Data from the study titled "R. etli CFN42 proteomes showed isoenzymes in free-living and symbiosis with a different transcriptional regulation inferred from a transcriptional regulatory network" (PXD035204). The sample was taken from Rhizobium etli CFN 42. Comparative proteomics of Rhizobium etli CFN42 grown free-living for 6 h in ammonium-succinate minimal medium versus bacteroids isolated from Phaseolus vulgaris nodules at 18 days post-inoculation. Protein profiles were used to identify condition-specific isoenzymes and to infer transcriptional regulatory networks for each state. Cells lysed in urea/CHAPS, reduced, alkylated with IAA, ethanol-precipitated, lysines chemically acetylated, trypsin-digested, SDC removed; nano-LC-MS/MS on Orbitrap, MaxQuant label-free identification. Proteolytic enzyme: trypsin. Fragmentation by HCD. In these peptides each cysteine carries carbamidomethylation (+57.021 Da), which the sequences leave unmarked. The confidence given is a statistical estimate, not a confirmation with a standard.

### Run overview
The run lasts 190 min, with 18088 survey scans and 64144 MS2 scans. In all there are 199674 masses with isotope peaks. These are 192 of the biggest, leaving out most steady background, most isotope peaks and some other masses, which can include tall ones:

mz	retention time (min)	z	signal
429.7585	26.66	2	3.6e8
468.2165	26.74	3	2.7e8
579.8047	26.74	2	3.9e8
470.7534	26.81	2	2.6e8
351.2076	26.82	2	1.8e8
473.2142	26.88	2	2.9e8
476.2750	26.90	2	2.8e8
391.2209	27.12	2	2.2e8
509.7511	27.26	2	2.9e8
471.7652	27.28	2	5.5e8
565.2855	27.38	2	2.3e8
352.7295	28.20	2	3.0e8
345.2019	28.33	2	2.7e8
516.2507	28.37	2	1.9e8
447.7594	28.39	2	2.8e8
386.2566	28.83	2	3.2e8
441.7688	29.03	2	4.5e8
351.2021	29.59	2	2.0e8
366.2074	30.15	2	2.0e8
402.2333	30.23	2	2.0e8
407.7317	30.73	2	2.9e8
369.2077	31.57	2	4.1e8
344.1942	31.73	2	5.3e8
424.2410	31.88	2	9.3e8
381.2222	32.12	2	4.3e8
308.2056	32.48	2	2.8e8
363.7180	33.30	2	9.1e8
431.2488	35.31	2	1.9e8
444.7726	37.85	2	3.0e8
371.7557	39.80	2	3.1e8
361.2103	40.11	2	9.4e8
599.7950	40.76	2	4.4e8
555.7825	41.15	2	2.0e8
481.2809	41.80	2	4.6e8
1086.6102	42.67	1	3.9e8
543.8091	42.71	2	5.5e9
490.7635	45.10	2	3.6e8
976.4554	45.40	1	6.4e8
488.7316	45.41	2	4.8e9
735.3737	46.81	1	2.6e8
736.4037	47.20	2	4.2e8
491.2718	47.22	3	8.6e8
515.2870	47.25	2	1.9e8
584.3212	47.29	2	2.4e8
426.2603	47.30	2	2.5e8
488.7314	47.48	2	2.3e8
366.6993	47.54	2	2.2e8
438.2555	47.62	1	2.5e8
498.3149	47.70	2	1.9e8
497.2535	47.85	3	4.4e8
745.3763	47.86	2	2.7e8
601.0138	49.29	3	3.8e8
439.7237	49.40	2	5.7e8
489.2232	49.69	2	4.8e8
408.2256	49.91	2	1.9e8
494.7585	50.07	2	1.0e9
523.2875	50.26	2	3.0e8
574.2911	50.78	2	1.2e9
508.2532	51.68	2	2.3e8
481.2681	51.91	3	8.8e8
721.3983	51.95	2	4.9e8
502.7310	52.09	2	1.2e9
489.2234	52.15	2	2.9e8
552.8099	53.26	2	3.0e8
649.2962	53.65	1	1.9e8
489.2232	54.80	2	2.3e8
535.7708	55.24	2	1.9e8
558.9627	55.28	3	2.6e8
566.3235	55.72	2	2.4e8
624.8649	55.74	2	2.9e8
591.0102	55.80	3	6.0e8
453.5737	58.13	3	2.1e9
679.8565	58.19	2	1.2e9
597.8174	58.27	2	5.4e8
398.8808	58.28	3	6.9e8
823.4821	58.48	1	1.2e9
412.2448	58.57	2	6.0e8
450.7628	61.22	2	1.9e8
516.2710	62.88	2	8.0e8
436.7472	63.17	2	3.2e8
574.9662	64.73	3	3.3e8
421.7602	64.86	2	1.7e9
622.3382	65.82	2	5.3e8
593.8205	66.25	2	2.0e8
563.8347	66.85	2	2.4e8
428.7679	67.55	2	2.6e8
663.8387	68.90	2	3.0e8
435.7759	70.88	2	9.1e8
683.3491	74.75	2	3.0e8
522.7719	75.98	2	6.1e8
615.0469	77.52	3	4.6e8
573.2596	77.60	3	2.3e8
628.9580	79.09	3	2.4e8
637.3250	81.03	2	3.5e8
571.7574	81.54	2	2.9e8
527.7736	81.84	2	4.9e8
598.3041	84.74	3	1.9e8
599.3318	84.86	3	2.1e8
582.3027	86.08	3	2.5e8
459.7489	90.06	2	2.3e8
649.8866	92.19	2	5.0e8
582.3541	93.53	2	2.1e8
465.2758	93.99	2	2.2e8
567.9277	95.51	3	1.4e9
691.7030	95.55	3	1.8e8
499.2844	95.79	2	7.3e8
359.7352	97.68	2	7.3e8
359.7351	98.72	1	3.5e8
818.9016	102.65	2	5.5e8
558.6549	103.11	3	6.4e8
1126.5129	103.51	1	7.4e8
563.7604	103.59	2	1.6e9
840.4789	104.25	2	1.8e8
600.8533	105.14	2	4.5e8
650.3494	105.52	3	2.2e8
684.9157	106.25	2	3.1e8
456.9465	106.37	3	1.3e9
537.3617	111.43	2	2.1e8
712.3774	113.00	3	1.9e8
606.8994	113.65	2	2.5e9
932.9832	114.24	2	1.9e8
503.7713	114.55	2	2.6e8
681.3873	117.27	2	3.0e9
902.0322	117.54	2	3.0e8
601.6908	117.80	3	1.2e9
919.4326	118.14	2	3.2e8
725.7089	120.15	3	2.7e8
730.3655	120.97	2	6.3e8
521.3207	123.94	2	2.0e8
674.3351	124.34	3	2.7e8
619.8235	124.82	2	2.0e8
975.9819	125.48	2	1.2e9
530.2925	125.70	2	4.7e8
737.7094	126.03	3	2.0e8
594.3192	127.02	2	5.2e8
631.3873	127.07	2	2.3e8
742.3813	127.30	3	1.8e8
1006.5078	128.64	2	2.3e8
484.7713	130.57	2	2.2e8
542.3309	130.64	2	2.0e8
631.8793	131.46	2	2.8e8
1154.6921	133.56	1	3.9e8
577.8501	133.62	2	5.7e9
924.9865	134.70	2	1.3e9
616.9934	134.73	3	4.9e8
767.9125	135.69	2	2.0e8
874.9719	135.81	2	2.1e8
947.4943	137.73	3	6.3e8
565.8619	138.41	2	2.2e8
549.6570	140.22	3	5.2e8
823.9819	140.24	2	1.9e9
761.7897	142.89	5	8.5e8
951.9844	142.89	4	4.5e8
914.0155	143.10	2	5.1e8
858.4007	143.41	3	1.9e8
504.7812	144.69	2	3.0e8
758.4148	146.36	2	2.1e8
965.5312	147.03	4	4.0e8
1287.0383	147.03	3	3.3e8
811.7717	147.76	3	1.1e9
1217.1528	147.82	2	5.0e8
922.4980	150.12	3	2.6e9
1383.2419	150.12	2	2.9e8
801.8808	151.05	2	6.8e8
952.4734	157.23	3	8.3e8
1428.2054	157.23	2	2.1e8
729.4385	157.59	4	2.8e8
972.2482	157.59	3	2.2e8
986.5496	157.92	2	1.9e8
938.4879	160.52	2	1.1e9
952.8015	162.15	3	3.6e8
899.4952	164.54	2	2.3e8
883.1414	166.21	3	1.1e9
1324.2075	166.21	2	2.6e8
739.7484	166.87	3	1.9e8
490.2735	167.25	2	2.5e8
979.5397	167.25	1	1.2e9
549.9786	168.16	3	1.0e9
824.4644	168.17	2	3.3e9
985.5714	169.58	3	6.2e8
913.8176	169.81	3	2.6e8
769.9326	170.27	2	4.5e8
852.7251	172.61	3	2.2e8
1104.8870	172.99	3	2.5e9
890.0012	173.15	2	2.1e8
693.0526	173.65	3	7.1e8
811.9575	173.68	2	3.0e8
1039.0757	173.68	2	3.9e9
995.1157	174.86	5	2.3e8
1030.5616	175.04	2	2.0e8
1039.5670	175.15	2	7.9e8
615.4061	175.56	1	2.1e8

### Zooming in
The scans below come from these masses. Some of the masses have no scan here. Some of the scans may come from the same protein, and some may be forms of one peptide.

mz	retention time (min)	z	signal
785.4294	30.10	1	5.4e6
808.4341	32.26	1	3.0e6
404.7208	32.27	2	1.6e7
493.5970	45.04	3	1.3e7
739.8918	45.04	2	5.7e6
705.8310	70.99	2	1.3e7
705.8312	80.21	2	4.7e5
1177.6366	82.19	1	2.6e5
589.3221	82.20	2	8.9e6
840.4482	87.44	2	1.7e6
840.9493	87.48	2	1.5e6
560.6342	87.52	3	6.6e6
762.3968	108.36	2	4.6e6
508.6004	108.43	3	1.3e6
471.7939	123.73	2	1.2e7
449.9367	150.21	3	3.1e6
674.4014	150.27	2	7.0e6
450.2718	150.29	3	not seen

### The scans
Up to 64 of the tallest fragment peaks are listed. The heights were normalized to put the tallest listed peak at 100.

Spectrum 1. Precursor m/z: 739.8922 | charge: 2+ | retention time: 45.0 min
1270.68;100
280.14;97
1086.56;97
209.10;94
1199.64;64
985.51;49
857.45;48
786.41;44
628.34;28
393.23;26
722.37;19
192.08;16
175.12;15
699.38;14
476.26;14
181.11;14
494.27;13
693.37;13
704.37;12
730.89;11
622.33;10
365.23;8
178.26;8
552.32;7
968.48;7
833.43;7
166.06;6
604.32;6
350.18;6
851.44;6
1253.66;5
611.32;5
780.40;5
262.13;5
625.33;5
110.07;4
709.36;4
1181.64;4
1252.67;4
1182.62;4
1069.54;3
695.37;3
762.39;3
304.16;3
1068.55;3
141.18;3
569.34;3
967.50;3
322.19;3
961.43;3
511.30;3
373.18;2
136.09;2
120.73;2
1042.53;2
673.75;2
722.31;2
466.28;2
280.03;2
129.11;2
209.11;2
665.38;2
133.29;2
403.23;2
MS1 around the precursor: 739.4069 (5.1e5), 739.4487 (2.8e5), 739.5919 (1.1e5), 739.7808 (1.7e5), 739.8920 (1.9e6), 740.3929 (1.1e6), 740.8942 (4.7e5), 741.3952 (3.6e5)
Interpreted peaks:
175.12: y1 +R
304.16: y2 +E
403.23: y3 +V
628.34: y5 +PQ
699.38: y6 +A
786.41: y7 +S
857.45: y8 +A
985.51: y9 +Q
1086.56: y10 +T
1199.64: y11 +L
1270.68: y12 +A
704.37: y13^2 +H
209.10: b2 +AH
280.14: b3 +A
393.23: b4 +L
494.27: b5 +T
622.33: b6 +Q
693.37: b7 +A
780.40: b8 +S
851.44: b9 +A
611.32: y5-NH3
967.50: y9-H2O
968.48: y9-NH3
1068.55: y10-H2O
1069.54: y10-NH3
1181.64: y11-H2O
1182.62: y11-NH3
1252.67: y12-H2O
1253.66: y12-NH3
695.37: y13-H2O^2
262.13: b3-H2O
476.26: b5-H2O
604.32: b6-H2O
762.39: b8-H2O
833.43: b9-H2O
181.11: a2
365.23: a4
466.28: a5
665.38: a7
730.89: p-H2O^2
322.19: int(HAL)
110.07: H immonium
Sequences that fit: {"AHALTQASAPQVER": 0.99}
Source protein: Hypothetical conserved protein (RHE_PD00247, Q8KLD5)

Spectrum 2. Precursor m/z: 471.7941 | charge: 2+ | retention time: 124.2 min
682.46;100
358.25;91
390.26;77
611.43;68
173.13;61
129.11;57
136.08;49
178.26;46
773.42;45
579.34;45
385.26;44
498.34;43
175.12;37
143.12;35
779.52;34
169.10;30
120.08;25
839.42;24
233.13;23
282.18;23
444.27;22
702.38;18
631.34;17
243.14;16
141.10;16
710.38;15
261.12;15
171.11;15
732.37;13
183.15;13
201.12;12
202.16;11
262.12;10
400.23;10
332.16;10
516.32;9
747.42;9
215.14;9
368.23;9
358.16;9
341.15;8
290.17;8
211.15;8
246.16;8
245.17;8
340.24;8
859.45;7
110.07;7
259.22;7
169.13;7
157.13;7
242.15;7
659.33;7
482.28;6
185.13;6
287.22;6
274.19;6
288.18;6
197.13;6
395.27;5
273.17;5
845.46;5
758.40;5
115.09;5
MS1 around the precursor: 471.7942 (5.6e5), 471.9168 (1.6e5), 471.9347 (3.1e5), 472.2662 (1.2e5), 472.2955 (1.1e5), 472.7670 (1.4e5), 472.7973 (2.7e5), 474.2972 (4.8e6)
Interpreted peaks:
175.12: y1 +R
385.26: y3 +PL
498.34: y4 +L
611.43: y5 +L
682.46: y6 +A
779.52: y7 +P
390.26: y7^2
261.12: b2 +YP
332.16: b3 +A
368.23: y3-NH3
233.13: a2
282.18: int(PAL)
395.27: int(PALL)
136.08: Y immonium
Sequences that fit: {"YPALLPLR": 0.99}
Source protein: Hypothetical conserved protein (RHE_PD00247, Q8KLD5)

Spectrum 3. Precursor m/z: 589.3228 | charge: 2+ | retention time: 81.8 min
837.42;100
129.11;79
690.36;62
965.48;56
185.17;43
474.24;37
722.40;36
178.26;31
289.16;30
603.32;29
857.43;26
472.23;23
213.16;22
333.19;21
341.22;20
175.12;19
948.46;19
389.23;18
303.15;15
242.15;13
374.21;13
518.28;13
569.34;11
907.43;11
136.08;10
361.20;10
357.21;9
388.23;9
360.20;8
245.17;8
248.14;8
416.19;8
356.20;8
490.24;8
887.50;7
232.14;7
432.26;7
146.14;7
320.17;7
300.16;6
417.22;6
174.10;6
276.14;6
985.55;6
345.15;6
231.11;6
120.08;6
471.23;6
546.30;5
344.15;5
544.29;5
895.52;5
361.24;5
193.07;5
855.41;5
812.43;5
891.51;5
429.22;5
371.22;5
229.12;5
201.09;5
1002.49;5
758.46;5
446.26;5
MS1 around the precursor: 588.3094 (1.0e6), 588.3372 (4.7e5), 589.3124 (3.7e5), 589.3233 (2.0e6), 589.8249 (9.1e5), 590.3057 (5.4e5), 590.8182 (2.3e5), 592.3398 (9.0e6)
Interpreted peaks:
175.12: y1 +R
232.14: y2 +G
333.19: y3 +T
432.26: y4 +V
546.30: y5 +N
603.32: y6 +G
690.36: y7 +S
837.42: y8 +F
965.48: y9 +Q
213.16: b2 +VL
341.22: b3 +Q
948.46: y9-NH3
474.24: y9-H2O^2
185.17: a2
242.15: int(LQ)
248.14: int(QF-CO)
276.14: int(QF)
120.08: F immonium
Sequences that fit: {"VLQFSGNVTGR": 0.99}
Source protein: Hypothetical conserved protein (RHE_PD00247, Q8KLD5)

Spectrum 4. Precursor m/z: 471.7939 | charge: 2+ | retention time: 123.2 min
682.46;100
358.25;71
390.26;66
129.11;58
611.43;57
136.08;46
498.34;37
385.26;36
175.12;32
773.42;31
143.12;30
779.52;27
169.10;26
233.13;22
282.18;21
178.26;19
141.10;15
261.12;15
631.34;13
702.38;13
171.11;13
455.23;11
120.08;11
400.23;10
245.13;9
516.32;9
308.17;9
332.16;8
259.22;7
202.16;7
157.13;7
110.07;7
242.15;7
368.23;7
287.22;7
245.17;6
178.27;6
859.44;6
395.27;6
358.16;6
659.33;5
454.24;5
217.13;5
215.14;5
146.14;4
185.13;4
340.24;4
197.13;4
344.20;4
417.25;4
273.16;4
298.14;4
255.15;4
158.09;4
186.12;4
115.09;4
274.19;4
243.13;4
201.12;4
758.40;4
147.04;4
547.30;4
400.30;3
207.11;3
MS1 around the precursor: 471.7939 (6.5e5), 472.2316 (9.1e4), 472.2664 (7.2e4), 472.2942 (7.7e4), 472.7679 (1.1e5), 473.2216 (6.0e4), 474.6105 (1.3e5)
The same precursor as scan 2. Shared peaks include scan 2's b3, y1, y3, y4, y5, y6, y7 and y7^2.
Interpreted peaks:
175.12: y1 +R
385.26: y3 +PL
498.34: y4 +L
611.43: y5 +L
682.46: y6 +A
779.52: y7 +P
390.26: y7^2
261.12: b2 +YP
332.16: b3 +A
158.09: y1-NH3
368.23: y3-NH3
233.13: a2
141.10: int(PA-CO)
157.13: int(AL-CO)
169.10: int(PA)
185.13: int(AL)
282.18: int(PAL)
395.27: int(PALL)
136.08: Y immonium
Sequences that fit: {"YPALLPLR": 0.99}
Source protein: Hypothetical conserved protein (RHE_PD00247, Q8KLD5)

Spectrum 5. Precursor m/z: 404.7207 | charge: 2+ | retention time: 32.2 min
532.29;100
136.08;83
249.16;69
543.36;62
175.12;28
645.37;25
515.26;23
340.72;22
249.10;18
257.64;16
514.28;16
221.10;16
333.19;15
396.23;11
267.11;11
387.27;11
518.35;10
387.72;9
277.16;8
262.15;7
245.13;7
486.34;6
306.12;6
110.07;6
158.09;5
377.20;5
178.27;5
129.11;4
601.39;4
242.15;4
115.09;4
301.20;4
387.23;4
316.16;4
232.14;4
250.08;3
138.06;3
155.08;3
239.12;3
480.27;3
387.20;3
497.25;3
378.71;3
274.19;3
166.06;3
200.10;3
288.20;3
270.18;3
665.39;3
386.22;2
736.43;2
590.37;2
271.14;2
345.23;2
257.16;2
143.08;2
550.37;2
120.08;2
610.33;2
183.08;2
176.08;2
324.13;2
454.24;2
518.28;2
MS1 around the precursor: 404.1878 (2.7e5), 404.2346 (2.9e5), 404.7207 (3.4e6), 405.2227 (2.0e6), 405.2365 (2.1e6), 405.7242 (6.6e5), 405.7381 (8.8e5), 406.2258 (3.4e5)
Interpreted peaks:
175.12: y1 +R
262.15: y2 +S
333.19: y3 +A
532.29: y5 +QA
645.37: y6 +L
277.16: b2 +YL
158.09: y1-NH3
245.13: y2-NH3
316.16: y3-NH3
386.22: y4-H2O
514.28: y5-H2O
515.26: y5-NH3
257.64: y5-H2O^2
387.20: b3-H2O
249.16: a2
115.09: int(AA-CO)
143.08: int(AA)
200.10: int(QA)
242.15: int(LQ)
271.14: int(QAA)
136.08: Y immonium
Sequences that fit: {"YLQAASR": 0.98}
Source protein: Hypothetical conserved protein (RHE_PD00247, Q8KLD5)
Apparently also in the isolation window: EHGVLVR (2+), giving b2 267.11, y2 274.19, b3 324.13, y3 387.27, y4 486.34, y5 543.36

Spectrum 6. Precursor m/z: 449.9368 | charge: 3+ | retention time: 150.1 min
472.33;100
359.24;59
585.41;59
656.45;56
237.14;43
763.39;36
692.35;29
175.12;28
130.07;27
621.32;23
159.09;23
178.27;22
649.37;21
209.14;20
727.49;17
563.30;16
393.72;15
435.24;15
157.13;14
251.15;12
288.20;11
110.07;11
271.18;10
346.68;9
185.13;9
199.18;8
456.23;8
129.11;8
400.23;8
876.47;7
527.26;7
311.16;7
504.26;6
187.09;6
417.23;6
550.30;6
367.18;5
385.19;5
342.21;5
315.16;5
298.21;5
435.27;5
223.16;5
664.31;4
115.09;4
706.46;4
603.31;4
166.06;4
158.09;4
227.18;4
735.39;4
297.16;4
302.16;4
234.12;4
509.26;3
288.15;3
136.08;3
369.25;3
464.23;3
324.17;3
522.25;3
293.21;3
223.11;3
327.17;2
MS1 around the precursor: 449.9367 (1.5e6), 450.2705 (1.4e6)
Interpreted peaks:
175.12: y1 +R
288.20: y2 +L
359.24: y3 +A
472.33: y4 +L
585.41: y5 +L
293.21: y5^2
656.45: y6 +A
727.49: y7 +A
237.14: b2 +HV
435.24: b4 +PT
621.32: b5 +W
311.16: b5^2
692.35: b6 +A
346.68: b6^2
763.39: b7 +A
876.47: b8 +L
158.09: y1-NH3
271.18: y2-NH3
342.21: y3-NH3
417.23: b4-H2O
603.31: b5-H2O
302.16: b5-H2O^2
209.14: a2
735.39: a7
157.13: int(AL-CO)
185.13: int(AL)
199.18: int(LL-CO)
227.18: int(LL)
298.21: int(ALL)
367.18: int(PTW-H2O)
369.25: int(AALL)
385.19: int(PTW)
456.23: int(PTWA)
527.26: int(PTWAA)
110.07: H immonium
159.09: W immonium
Sequences that fit: {"HVPTWAALLALR": 0.99}
Source protein: Hypothetical conserved protein (RHE_PD00247, Q8KLD5)

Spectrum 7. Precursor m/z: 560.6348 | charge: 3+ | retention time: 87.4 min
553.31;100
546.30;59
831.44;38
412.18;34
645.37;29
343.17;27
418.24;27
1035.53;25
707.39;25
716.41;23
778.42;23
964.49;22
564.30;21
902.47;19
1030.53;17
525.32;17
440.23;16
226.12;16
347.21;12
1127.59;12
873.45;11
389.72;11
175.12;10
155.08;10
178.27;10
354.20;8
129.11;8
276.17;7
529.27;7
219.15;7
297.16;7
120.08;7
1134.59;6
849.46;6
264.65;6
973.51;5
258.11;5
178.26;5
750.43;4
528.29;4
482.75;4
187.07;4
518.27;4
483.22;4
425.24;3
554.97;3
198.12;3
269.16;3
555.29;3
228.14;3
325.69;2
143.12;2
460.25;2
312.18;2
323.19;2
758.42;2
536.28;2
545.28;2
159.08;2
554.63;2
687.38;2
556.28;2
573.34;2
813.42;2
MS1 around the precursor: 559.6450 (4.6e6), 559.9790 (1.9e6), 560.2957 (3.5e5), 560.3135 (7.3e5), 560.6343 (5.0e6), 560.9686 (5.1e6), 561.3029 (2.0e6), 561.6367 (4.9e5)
Interpreted peaks:
175.12: y1 +R
276.17: y2 +T
347.21: y3 +A
418.24: y4 +A
546.30: y5 +Q
645.37: y6 +V
323.19: y6^2
716.41: y7 +A
831.44: y8 +D
902.47: y9 +A
973.51: y10 +A
1030.53: y11 +G
1127.59: y12 +P
564.30: y12^2
343.17: b3 +RAD
440.23: b4 +P
553.31: b5 +L
325.69: b6^2 +P
707.39: b7 +G
354.20: b7^2
778.42: b8 +A
389.72: b8^2
849.46: b9 +A
425.24: b9^2
964.49: b10 +D
482.75: b10^2
1035.53: b11 +A
518.27: b11^2
1134.59: b12 +V
528.29: y5-H2O
529.27: y5-NH3
264.65: y5-H2O^2
813.42: y8-H2O
555.29: y12-H2O^2
536.28: b5-NH3
525.32: a5
750.43: a8
554.63: p-H2O^3
155.08: int(PG)
159.08: int(AD-CO)
187.07: int(AD)
226.12: int(PGA)
228.14: int(VQ)
258.11: int(AAD)
297.16: int(PGAA)
412.18: int(PGAAD)
554.97: p-H2O^3 M+1
Sequences that fit: {"RADPLPGAADAVQAATR": 0.99}
Source protein: Hypothetical conserved protein (RHE_PD00247, Q8KLD5)

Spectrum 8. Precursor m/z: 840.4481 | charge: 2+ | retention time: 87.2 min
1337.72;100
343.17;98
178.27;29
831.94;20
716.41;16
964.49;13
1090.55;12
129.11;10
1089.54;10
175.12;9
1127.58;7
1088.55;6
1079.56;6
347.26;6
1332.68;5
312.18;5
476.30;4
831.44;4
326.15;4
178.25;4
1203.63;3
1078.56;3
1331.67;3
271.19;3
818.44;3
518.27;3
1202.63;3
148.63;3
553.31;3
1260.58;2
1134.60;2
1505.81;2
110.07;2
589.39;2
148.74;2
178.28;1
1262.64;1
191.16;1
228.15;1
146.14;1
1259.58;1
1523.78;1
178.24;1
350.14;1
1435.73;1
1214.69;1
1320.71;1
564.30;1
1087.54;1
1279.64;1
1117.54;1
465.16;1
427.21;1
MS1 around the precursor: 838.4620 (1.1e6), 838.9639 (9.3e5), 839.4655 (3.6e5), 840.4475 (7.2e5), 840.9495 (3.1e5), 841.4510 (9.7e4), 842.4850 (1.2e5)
The same neutral mass as scan 7, at another charge and at about the same time. Recurring here: scan 7's b5, b10, b11^2, b12, y1, y7, y12 and y12^2.
Interpreted peaks:
175.12: y1 +R
716.41: y7
1127.58: y12
564.30: y12^2
1337.72: y14 +PL
1523.78: y16 +AD
228.15: b2 +RA
343.17: b3 +D
553.31: b5 +PL
964.49: b10
518.27: b11^2 +A
1134.60: b12 +V
1320.71: y14-NH3
1435.73: y15-NH3
326.15: b3-NH3
831.94: p-NH3^2
Sequences that fit: {"RADPLPGAADAVQAATR": 0.99}
Source protein: Hypothetical conserved protein (RHE_PD00247, Q8KLD5)

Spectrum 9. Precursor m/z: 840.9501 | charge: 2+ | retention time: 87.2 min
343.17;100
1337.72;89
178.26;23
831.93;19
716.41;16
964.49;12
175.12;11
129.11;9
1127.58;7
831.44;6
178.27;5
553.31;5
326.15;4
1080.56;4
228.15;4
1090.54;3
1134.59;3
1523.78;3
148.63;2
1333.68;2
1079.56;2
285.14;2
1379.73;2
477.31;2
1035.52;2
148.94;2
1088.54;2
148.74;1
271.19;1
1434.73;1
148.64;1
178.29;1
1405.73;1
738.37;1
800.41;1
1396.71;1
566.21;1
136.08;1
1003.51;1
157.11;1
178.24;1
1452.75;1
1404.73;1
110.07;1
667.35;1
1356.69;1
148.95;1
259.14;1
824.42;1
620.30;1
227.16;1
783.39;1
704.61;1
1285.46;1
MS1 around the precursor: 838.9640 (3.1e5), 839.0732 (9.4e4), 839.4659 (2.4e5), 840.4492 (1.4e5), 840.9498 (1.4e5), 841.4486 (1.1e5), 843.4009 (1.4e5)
Interpreted peaks:
175.12: y1 +R
716.41: y7
831.44: y8 +D
1127.58: y12
1337.72: y14 +PL
1452.75: y15 +D
1523.78: y16 +A
228.15: b2 +RA
343.17: b3 +D
553.31: b5 +PL
964.49: b10
1035.52: b11 +A
1134.59: b12 +V
1333.68: b14 +QA
667.35: b14^2
1404.73: b15 +A
157.11: y1-H2O
259.14: y2-NH3
1434.73: y15-H2O
326.15: b3-NH3
831.93: p-NH3^2
1405.73: b15 M+1
Sequences that fit: {"RADPLPGAADAVQAATR picked at isotope +1": 0.99}
Source protein: Hypothetical conserved protein (RHE_PD00247, Q8KLD5)

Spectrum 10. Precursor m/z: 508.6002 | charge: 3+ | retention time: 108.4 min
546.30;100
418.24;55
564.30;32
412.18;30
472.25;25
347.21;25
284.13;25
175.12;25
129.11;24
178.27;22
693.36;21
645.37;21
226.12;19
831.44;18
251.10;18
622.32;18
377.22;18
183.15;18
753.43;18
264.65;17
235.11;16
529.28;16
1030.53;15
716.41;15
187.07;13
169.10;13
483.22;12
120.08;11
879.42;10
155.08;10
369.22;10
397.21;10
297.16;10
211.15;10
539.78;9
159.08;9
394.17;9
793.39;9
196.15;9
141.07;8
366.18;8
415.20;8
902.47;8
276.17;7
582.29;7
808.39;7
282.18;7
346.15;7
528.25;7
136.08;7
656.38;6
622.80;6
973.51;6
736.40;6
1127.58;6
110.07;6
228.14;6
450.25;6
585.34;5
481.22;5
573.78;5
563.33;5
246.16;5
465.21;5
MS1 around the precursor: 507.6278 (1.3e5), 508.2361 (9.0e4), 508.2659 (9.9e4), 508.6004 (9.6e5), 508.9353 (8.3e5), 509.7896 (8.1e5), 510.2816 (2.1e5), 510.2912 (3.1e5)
Relative to scan 8, this peptide measures about 156.10 Da lighter. The peaks in common include that scan's y1, y7, y12 and y12^2. Shifted by that mass: scan 8's b3 to 187.07 (b2 here), b5 to 397.21 (b4 here), b10 to 808.39 (b9 here).
Interpreted peaks:
175.12: y1 +R
276.17: y2 +T
347.21: y3 +A
418.24: y4 +A
546.30: y5 +Q
645.37: y6 +V
716.41: y7 +A
831.44: y8 +D
902.47: y9 +A
973.51: y10 +A
1030.53: y11 +G
1127.58: y12 +P
564.30: y12^2
187.07: b2 +AD
284.13: b3 +P
397.21: b4 +L
622.32: b7 +PGA
693.36: b8 +A
808.39: b9 +D
879.42: b10 +A
529.28: y5-NH3
264.65: y5-H2O^2
159.08: a2
369.22: a4
155.08: int(PG)
183.15: int(PL-CO)
211.15: int(PL)
226.12: int(PGA)
228.14: int(VQ)
297.16: int(PGAA)
412.18: int(PGAAD)
483.22: int(PGAADA)
Sequences that fit: {"ADPLPGAADAVQAATR": 0.99}
Source protein: Hypothetical conserved protein (RHE_PD00247, Q8KLD5)

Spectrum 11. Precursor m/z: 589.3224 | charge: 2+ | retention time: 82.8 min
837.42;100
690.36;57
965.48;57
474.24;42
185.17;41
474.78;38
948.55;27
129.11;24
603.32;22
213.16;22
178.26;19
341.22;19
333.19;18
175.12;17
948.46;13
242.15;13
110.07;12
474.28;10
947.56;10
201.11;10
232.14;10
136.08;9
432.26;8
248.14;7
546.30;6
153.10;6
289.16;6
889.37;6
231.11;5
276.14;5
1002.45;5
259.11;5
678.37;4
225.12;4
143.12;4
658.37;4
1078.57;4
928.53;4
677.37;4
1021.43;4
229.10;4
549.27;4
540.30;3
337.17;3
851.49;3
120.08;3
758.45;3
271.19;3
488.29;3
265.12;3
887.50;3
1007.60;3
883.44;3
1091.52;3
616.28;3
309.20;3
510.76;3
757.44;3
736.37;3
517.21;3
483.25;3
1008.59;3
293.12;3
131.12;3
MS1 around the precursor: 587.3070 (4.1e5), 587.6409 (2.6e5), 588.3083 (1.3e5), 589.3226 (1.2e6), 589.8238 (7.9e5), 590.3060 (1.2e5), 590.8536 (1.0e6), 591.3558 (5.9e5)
Same precursor as scan 3. Shared peaks include that scan's y2, y3, y4, y5, y6, y7, y8 and y9.
Interpreted peaks:
175.12: y1 +R
232.14: y2 +G
333.19: y3 +T
432.26: y4 +V
546.30: y5 +N
603.32: y6 +G
690.36: y7 +S
837.42: y8 +F
965.48: y9 +Q
483.25: y9^2
1078.57: y10 +L
213.16: b2 +VL
341.22: b3 +Q
488.29: b4 +F
337.17: y7-NH3^2
948.46: y9-NH3
474.24: y9-H2O^2
185.17: a2
242.15: int(LQ)
248.14: int(QF-CO)
259.11: int(SGN)
276.14: int(QF)
120.08: F immonium
Sequences that fit: {"VLQFSGNVTGR": 0.99}
Source protein: Hypothetical conserved protein (RHE_PD00247, Q8KLD5)

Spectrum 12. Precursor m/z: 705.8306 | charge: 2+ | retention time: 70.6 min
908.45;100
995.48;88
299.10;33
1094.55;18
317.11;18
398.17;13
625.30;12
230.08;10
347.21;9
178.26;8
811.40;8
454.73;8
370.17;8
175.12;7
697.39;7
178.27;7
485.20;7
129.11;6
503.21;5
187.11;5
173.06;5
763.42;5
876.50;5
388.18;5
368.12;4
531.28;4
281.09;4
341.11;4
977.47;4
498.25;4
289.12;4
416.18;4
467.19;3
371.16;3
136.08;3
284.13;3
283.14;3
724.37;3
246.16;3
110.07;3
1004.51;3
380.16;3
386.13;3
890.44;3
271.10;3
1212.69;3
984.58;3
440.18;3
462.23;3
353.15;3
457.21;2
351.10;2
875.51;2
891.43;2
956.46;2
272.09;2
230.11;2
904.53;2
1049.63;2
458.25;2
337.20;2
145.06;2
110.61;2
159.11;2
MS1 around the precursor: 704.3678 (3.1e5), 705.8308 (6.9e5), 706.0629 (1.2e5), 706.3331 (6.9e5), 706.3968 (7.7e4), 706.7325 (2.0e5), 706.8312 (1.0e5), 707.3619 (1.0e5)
Interpreted peaks:
175.12: y1 +R
246.16: y2 +A
347.21: y3 +T
462.23: y4 +D
625.30: y5 +Y
724.37: y6 +V
811.40: y7 +S
908.45: y8 +P
454.73: y8^2
995.48: y9 +S
498.25: y9^2
1094.55: y10 +V
173.06: b2 +DG
230.08: b3 +G
317.11: b4 +S
416.18: b5 +V
503.21: b6 +S
890.44: y8-H2O
891.43: y8-NH3
977.47: y9-H2O
299.10: b4-H2O
398.17: b5-H2O
485.20: b6-H2O
145.06: a2
289.12: a4
388.18: a5
159.11: int(SV-CO)
187.11: int(SV)
136.08: Y immonium
Sequences that fit: {"DGGSVSPSVYDTAR": 0.99}
Source protein: Hypothetical conserved protein (RHE_PD00247, Q8KLD5)

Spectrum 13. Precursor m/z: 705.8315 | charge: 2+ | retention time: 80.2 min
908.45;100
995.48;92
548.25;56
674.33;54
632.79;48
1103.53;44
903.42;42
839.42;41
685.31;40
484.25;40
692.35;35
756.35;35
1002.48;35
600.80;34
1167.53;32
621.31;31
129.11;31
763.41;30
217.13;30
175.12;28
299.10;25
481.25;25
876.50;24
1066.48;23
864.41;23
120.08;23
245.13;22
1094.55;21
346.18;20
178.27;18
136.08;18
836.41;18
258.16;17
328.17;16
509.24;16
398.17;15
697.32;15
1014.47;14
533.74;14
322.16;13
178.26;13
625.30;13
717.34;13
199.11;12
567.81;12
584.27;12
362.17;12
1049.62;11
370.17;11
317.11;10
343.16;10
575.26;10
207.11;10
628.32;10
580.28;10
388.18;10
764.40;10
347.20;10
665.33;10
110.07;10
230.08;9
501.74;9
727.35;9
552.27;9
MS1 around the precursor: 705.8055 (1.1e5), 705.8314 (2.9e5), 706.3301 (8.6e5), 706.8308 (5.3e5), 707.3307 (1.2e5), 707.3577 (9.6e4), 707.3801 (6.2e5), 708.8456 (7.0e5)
Same precursor as scan 12, but 10 min later. Shared peaks include that scan's b3, b4, y1, y3, y5, y8, y9 and y10.
Interpreted peaks:
175.12: y1 +R
347.20: y3 +TA
625.30: y5 +YD
908.45: y8 +PSV
995.48: y9 +S
1094.55: y10 +V
230.08: b3 +DGG
317.11: b4 +S
299.10: b4-H2O
398.17: b5-H2O
697.32: p-NH3^2
136.08: Y immonium
Sequences that fit: {"DGGSVSPSVYDTAR": 0.99}
Source protein: Hypothetical conserved protein (RHE_PD00247, Q8KLD5)
Apparently also in the isolation window: FPTYFAHPEM[Oxidation]R (2+), giving b2 245.13, y2 322.16, b3 346.18, b4 509.24, y4 548.25, y5 685.31, b6 727.35, y6 756.35, b7 864.41, y7 903.42, y8 1066.48, y9 1167.53

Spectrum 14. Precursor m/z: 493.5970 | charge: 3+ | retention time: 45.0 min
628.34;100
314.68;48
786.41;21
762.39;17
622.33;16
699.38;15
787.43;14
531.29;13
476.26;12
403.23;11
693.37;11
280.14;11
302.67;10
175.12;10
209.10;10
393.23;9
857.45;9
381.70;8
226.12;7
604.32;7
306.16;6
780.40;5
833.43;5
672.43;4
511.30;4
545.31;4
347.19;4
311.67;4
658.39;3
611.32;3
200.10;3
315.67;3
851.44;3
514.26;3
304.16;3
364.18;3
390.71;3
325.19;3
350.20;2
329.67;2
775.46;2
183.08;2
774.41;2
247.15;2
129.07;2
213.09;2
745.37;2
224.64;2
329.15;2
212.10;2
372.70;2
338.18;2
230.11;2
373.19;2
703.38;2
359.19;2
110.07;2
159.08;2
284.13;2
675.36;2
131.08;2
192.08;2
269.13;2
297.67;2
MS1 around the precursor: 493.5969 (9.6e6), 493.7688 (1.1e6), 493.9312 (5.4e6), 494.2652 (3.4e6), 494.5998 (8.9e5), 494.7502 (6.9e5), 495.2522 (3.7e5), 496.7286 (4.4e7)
The same neutral mass as scan 1, in a different charge state and at about the same time. The peaks in common include scan 1's b9, y1, y2, y3, y5, y6, y7 and y8.
Interpreted peaks:
175.12: y1 +R
304.16: y2 +E
403.23: y3 +V
531.29: y4 +Q
628.34: y5 +P
314.68: y5^2
699.38: y6 +A
350.20: y6^2
786.41: y7 +S
857.45: y8 +A
209.10: b2 +AH
280.14: b3 +A
393.23: b4 +L
622.33: b6 +TQ
311.67: b6^2
693.37: b7 +A
347.19: b7^2
780.40: b8 +S
390.71: b8^2
851.44: b9 +A
514.26: y4-NH3
611.32: y5-NH3
306.16: y5-NH3^2
476.26: b5-H2O
604.32: b6-H2O
302.67: b6-H2O^2
675.36: b7-H2O
338.18: b7-H2O^2
762.39: b8-H2O
381.70: b8-H2O^2
833.43: b9-H2O
131.08: int(AS-CO)
159.08: int(AS)
200.10: int(QA)
212.10: int(TQ-H2O)
226.12: int(PQ)
230.11: int(TQ)
325.19: int(PQV)
110.07: H immonium
Sequences that fit: {"AHALTQASAPQVER": 0.99}
Source protein: Hypothetical conserved protein (RHE_PD00247, Q8KLD5)

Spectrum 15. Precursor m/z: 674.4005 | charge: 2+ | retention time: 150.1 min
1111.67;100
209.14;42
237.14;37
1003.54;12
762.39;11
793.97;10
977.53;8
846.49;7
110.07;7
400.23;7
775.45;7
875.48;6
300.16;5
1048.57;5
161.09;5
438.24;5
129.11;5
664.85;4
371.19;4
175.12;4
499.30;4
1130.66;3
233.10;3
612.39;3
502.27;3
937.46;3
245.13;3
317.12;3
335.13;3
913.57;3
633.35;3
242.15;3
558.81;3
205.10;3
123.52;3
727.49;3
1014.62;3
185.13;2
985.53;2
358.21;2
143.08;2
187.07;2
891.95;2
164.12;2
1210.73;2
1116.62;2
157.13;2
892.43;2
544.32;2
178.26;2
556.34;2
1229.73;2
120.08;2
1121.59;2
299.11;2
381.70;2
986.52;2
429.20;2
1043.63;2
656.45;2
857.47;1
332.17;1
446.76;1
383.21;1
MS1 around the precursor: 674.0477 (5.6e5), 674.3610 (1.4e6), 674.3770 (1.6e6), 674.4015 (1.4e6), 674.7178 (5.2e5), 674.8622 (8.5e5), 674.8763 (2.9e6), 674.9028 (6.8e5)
Same neutral mass as scan 6, at another charge and at about the same time. Recurring here: scan 6's b2, y1, y6 and y7.
Interpreted peaks:
175.12: y1 +R
656.45: y6
727.49: y7 +A
913.57: y8 +W
1014.62: y9 +T
1111.67: y10 +P
556.34: y10^2
1210.73: y11 +V
237.14: b2 +HV
499.30: y9-NH3^2
209.14: a2
143.08: int(AA)
157.13: int(AL-CO)
185.13: int(AL)
110.07: H immonium
Sequences that fit: {"HVPTWAALLALR": 0.99}
Source protein: Hypothetical conserved protein (RHE_PD00247, Q8KLD5)
Apparently also in the isolation window: DALAMAYLVPQR (2+), giving b2 187.07, b3 300.16, b4 371.19, y3 400.23, y5 612.39, y6 775.45, y7 846.49, y8 977.53, y9 1048.57

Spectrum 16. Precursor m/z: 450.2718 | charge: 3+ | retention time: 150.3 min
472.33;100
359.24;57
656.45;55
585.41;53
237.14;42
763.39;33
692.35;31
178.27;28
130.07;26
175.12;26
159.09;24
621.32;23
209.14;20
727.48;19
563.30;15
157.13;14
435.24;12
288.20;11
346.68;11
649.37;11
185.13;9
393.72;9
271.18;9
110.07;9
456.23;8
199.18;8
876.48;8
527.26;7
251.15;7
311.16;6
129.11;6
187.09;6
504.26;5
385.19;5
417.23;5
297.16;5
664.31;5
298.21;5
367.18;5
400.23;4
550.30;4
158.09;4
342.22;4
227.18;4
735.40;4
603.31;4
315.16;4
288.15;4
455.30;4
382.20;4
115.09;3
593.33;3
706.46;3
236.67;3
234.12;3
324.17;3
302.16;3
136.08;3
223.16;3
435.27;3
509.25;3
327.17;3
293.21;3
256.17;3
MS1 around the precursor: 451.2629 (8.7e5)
Interpreted peaks:
175.12: y1 +R
288.20: y2 +L
359.24: y3 +A
472.33: y4 +L
236.67: y4^2
585.41: y5 +L
293.21: y5^2
656.45: y6 +A
727.48: y7 +A
237.14: b2 +HV
435.24: b4 +PT
621.32: b5 +W
311.16: b5^2
692.35: b6 +A
346.68: b6^2
763.39: b7 +A
382.20: b7^2
876.48: b8 +L
158.09: y1-NH3
271.18: y2-NH3
342.22: y3-NH3
455.30: y4-NH3
417.23: b4-H2O
603.31: b5-H2O
302.16: b5-H2O^2
209.14: a2
735.40: a7
157.13: int(AL-CO)
185.13: int(AL)
199.18: int(LL-CO)
227.18: int(LL)
256.17: int(AAL)
298.21: int(ALL)
367.18: int(PTW-H2O)
385.19: int(PTW)
456.23: int(PTWA)
527.26: int(PTWAA)
110.07: H immonium
159.09: W immonium
Sequences that fit: {"HVPTWAALLALR picked at isotope +1": 0.99}
Source protein: Hypothetical conserved protein (RHE_PD00247, Q8KLD5)

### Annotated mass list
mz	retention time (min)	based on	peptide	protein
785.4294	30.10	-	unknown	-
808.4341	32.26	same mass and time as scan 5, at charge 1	YLQAASR	Hypothetical conserved protein (Q8KLD5)
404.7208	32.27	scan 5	YLQAASR	Hypothetical conserved protein (Q8KLD5)
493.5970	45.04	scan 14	AHALTQASAPQVER	Hypothetical conserved protein (Q8KLD5)
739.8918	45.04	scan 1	AHALTQASAPQVER	Hypothetical conserved protein (Q8KLD5)
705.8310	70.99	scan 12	DGGSVSPSVYDTAR	Hypothetical conserved protein (Q8KLD5)
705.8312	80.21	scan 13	DGGSVSPSVYDTAR	Hypothetical conserved protein (Q8KLD5)
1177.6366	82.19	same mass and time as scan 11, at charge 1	VLQFSGNVTGR	Hypothetical conserved protein (Q8KLD5)
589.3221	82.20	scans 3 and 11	VLQFSGNVTGR	Hypothetical conserved protein (Q8KLD5)
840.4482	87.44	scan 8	RADPLPGAADAVQAATR	Hypothetical conserved protein (Q8KLD5)
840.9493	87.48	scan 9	RADPLPGAADAVQAATR picked at isotope +1	Hypothetical conserved protein (Q8KLD5)
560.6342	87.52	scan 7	RADPLPGAADAVQAATR	Hypothetical conserved protein (Q8KLD5)
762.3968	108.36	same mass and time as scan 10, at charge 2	ADPLPGAADAVQAATR	Hypothetical conserved protein (Q8KLD5)
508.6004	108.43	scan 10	ADPLPGAADAVQAATR	Hypothetical conserved protein (Q8KLD5)
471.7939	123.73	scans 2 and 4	YPALLPLR	Hypothetical conserved protein (Q8KLD5)
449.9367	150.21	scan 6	HVPTWAALLALR	Hypothetical conserved protein (Q8KLD5)
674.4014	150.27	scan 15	HVPTWAALLALR	Hypothetical conserved protein (Q8KLD5)
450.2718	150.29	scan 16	HVPTWAALLALR picked at isotope +1	Hypothetical conserved protein (Q8KLD5)

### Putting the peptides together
- Scans 1, 2, 3, 4, 5, 6, 7, 8, 9, 10, 11, 12, 13, 14, 15 and 16: 8 peptides of Hypothetical conserved protein (RHE_PD00247, Q8KLD5). These scans cover residues 21-45, 72-100, 144-151, 204-217 and 221-227 of its 517 residues.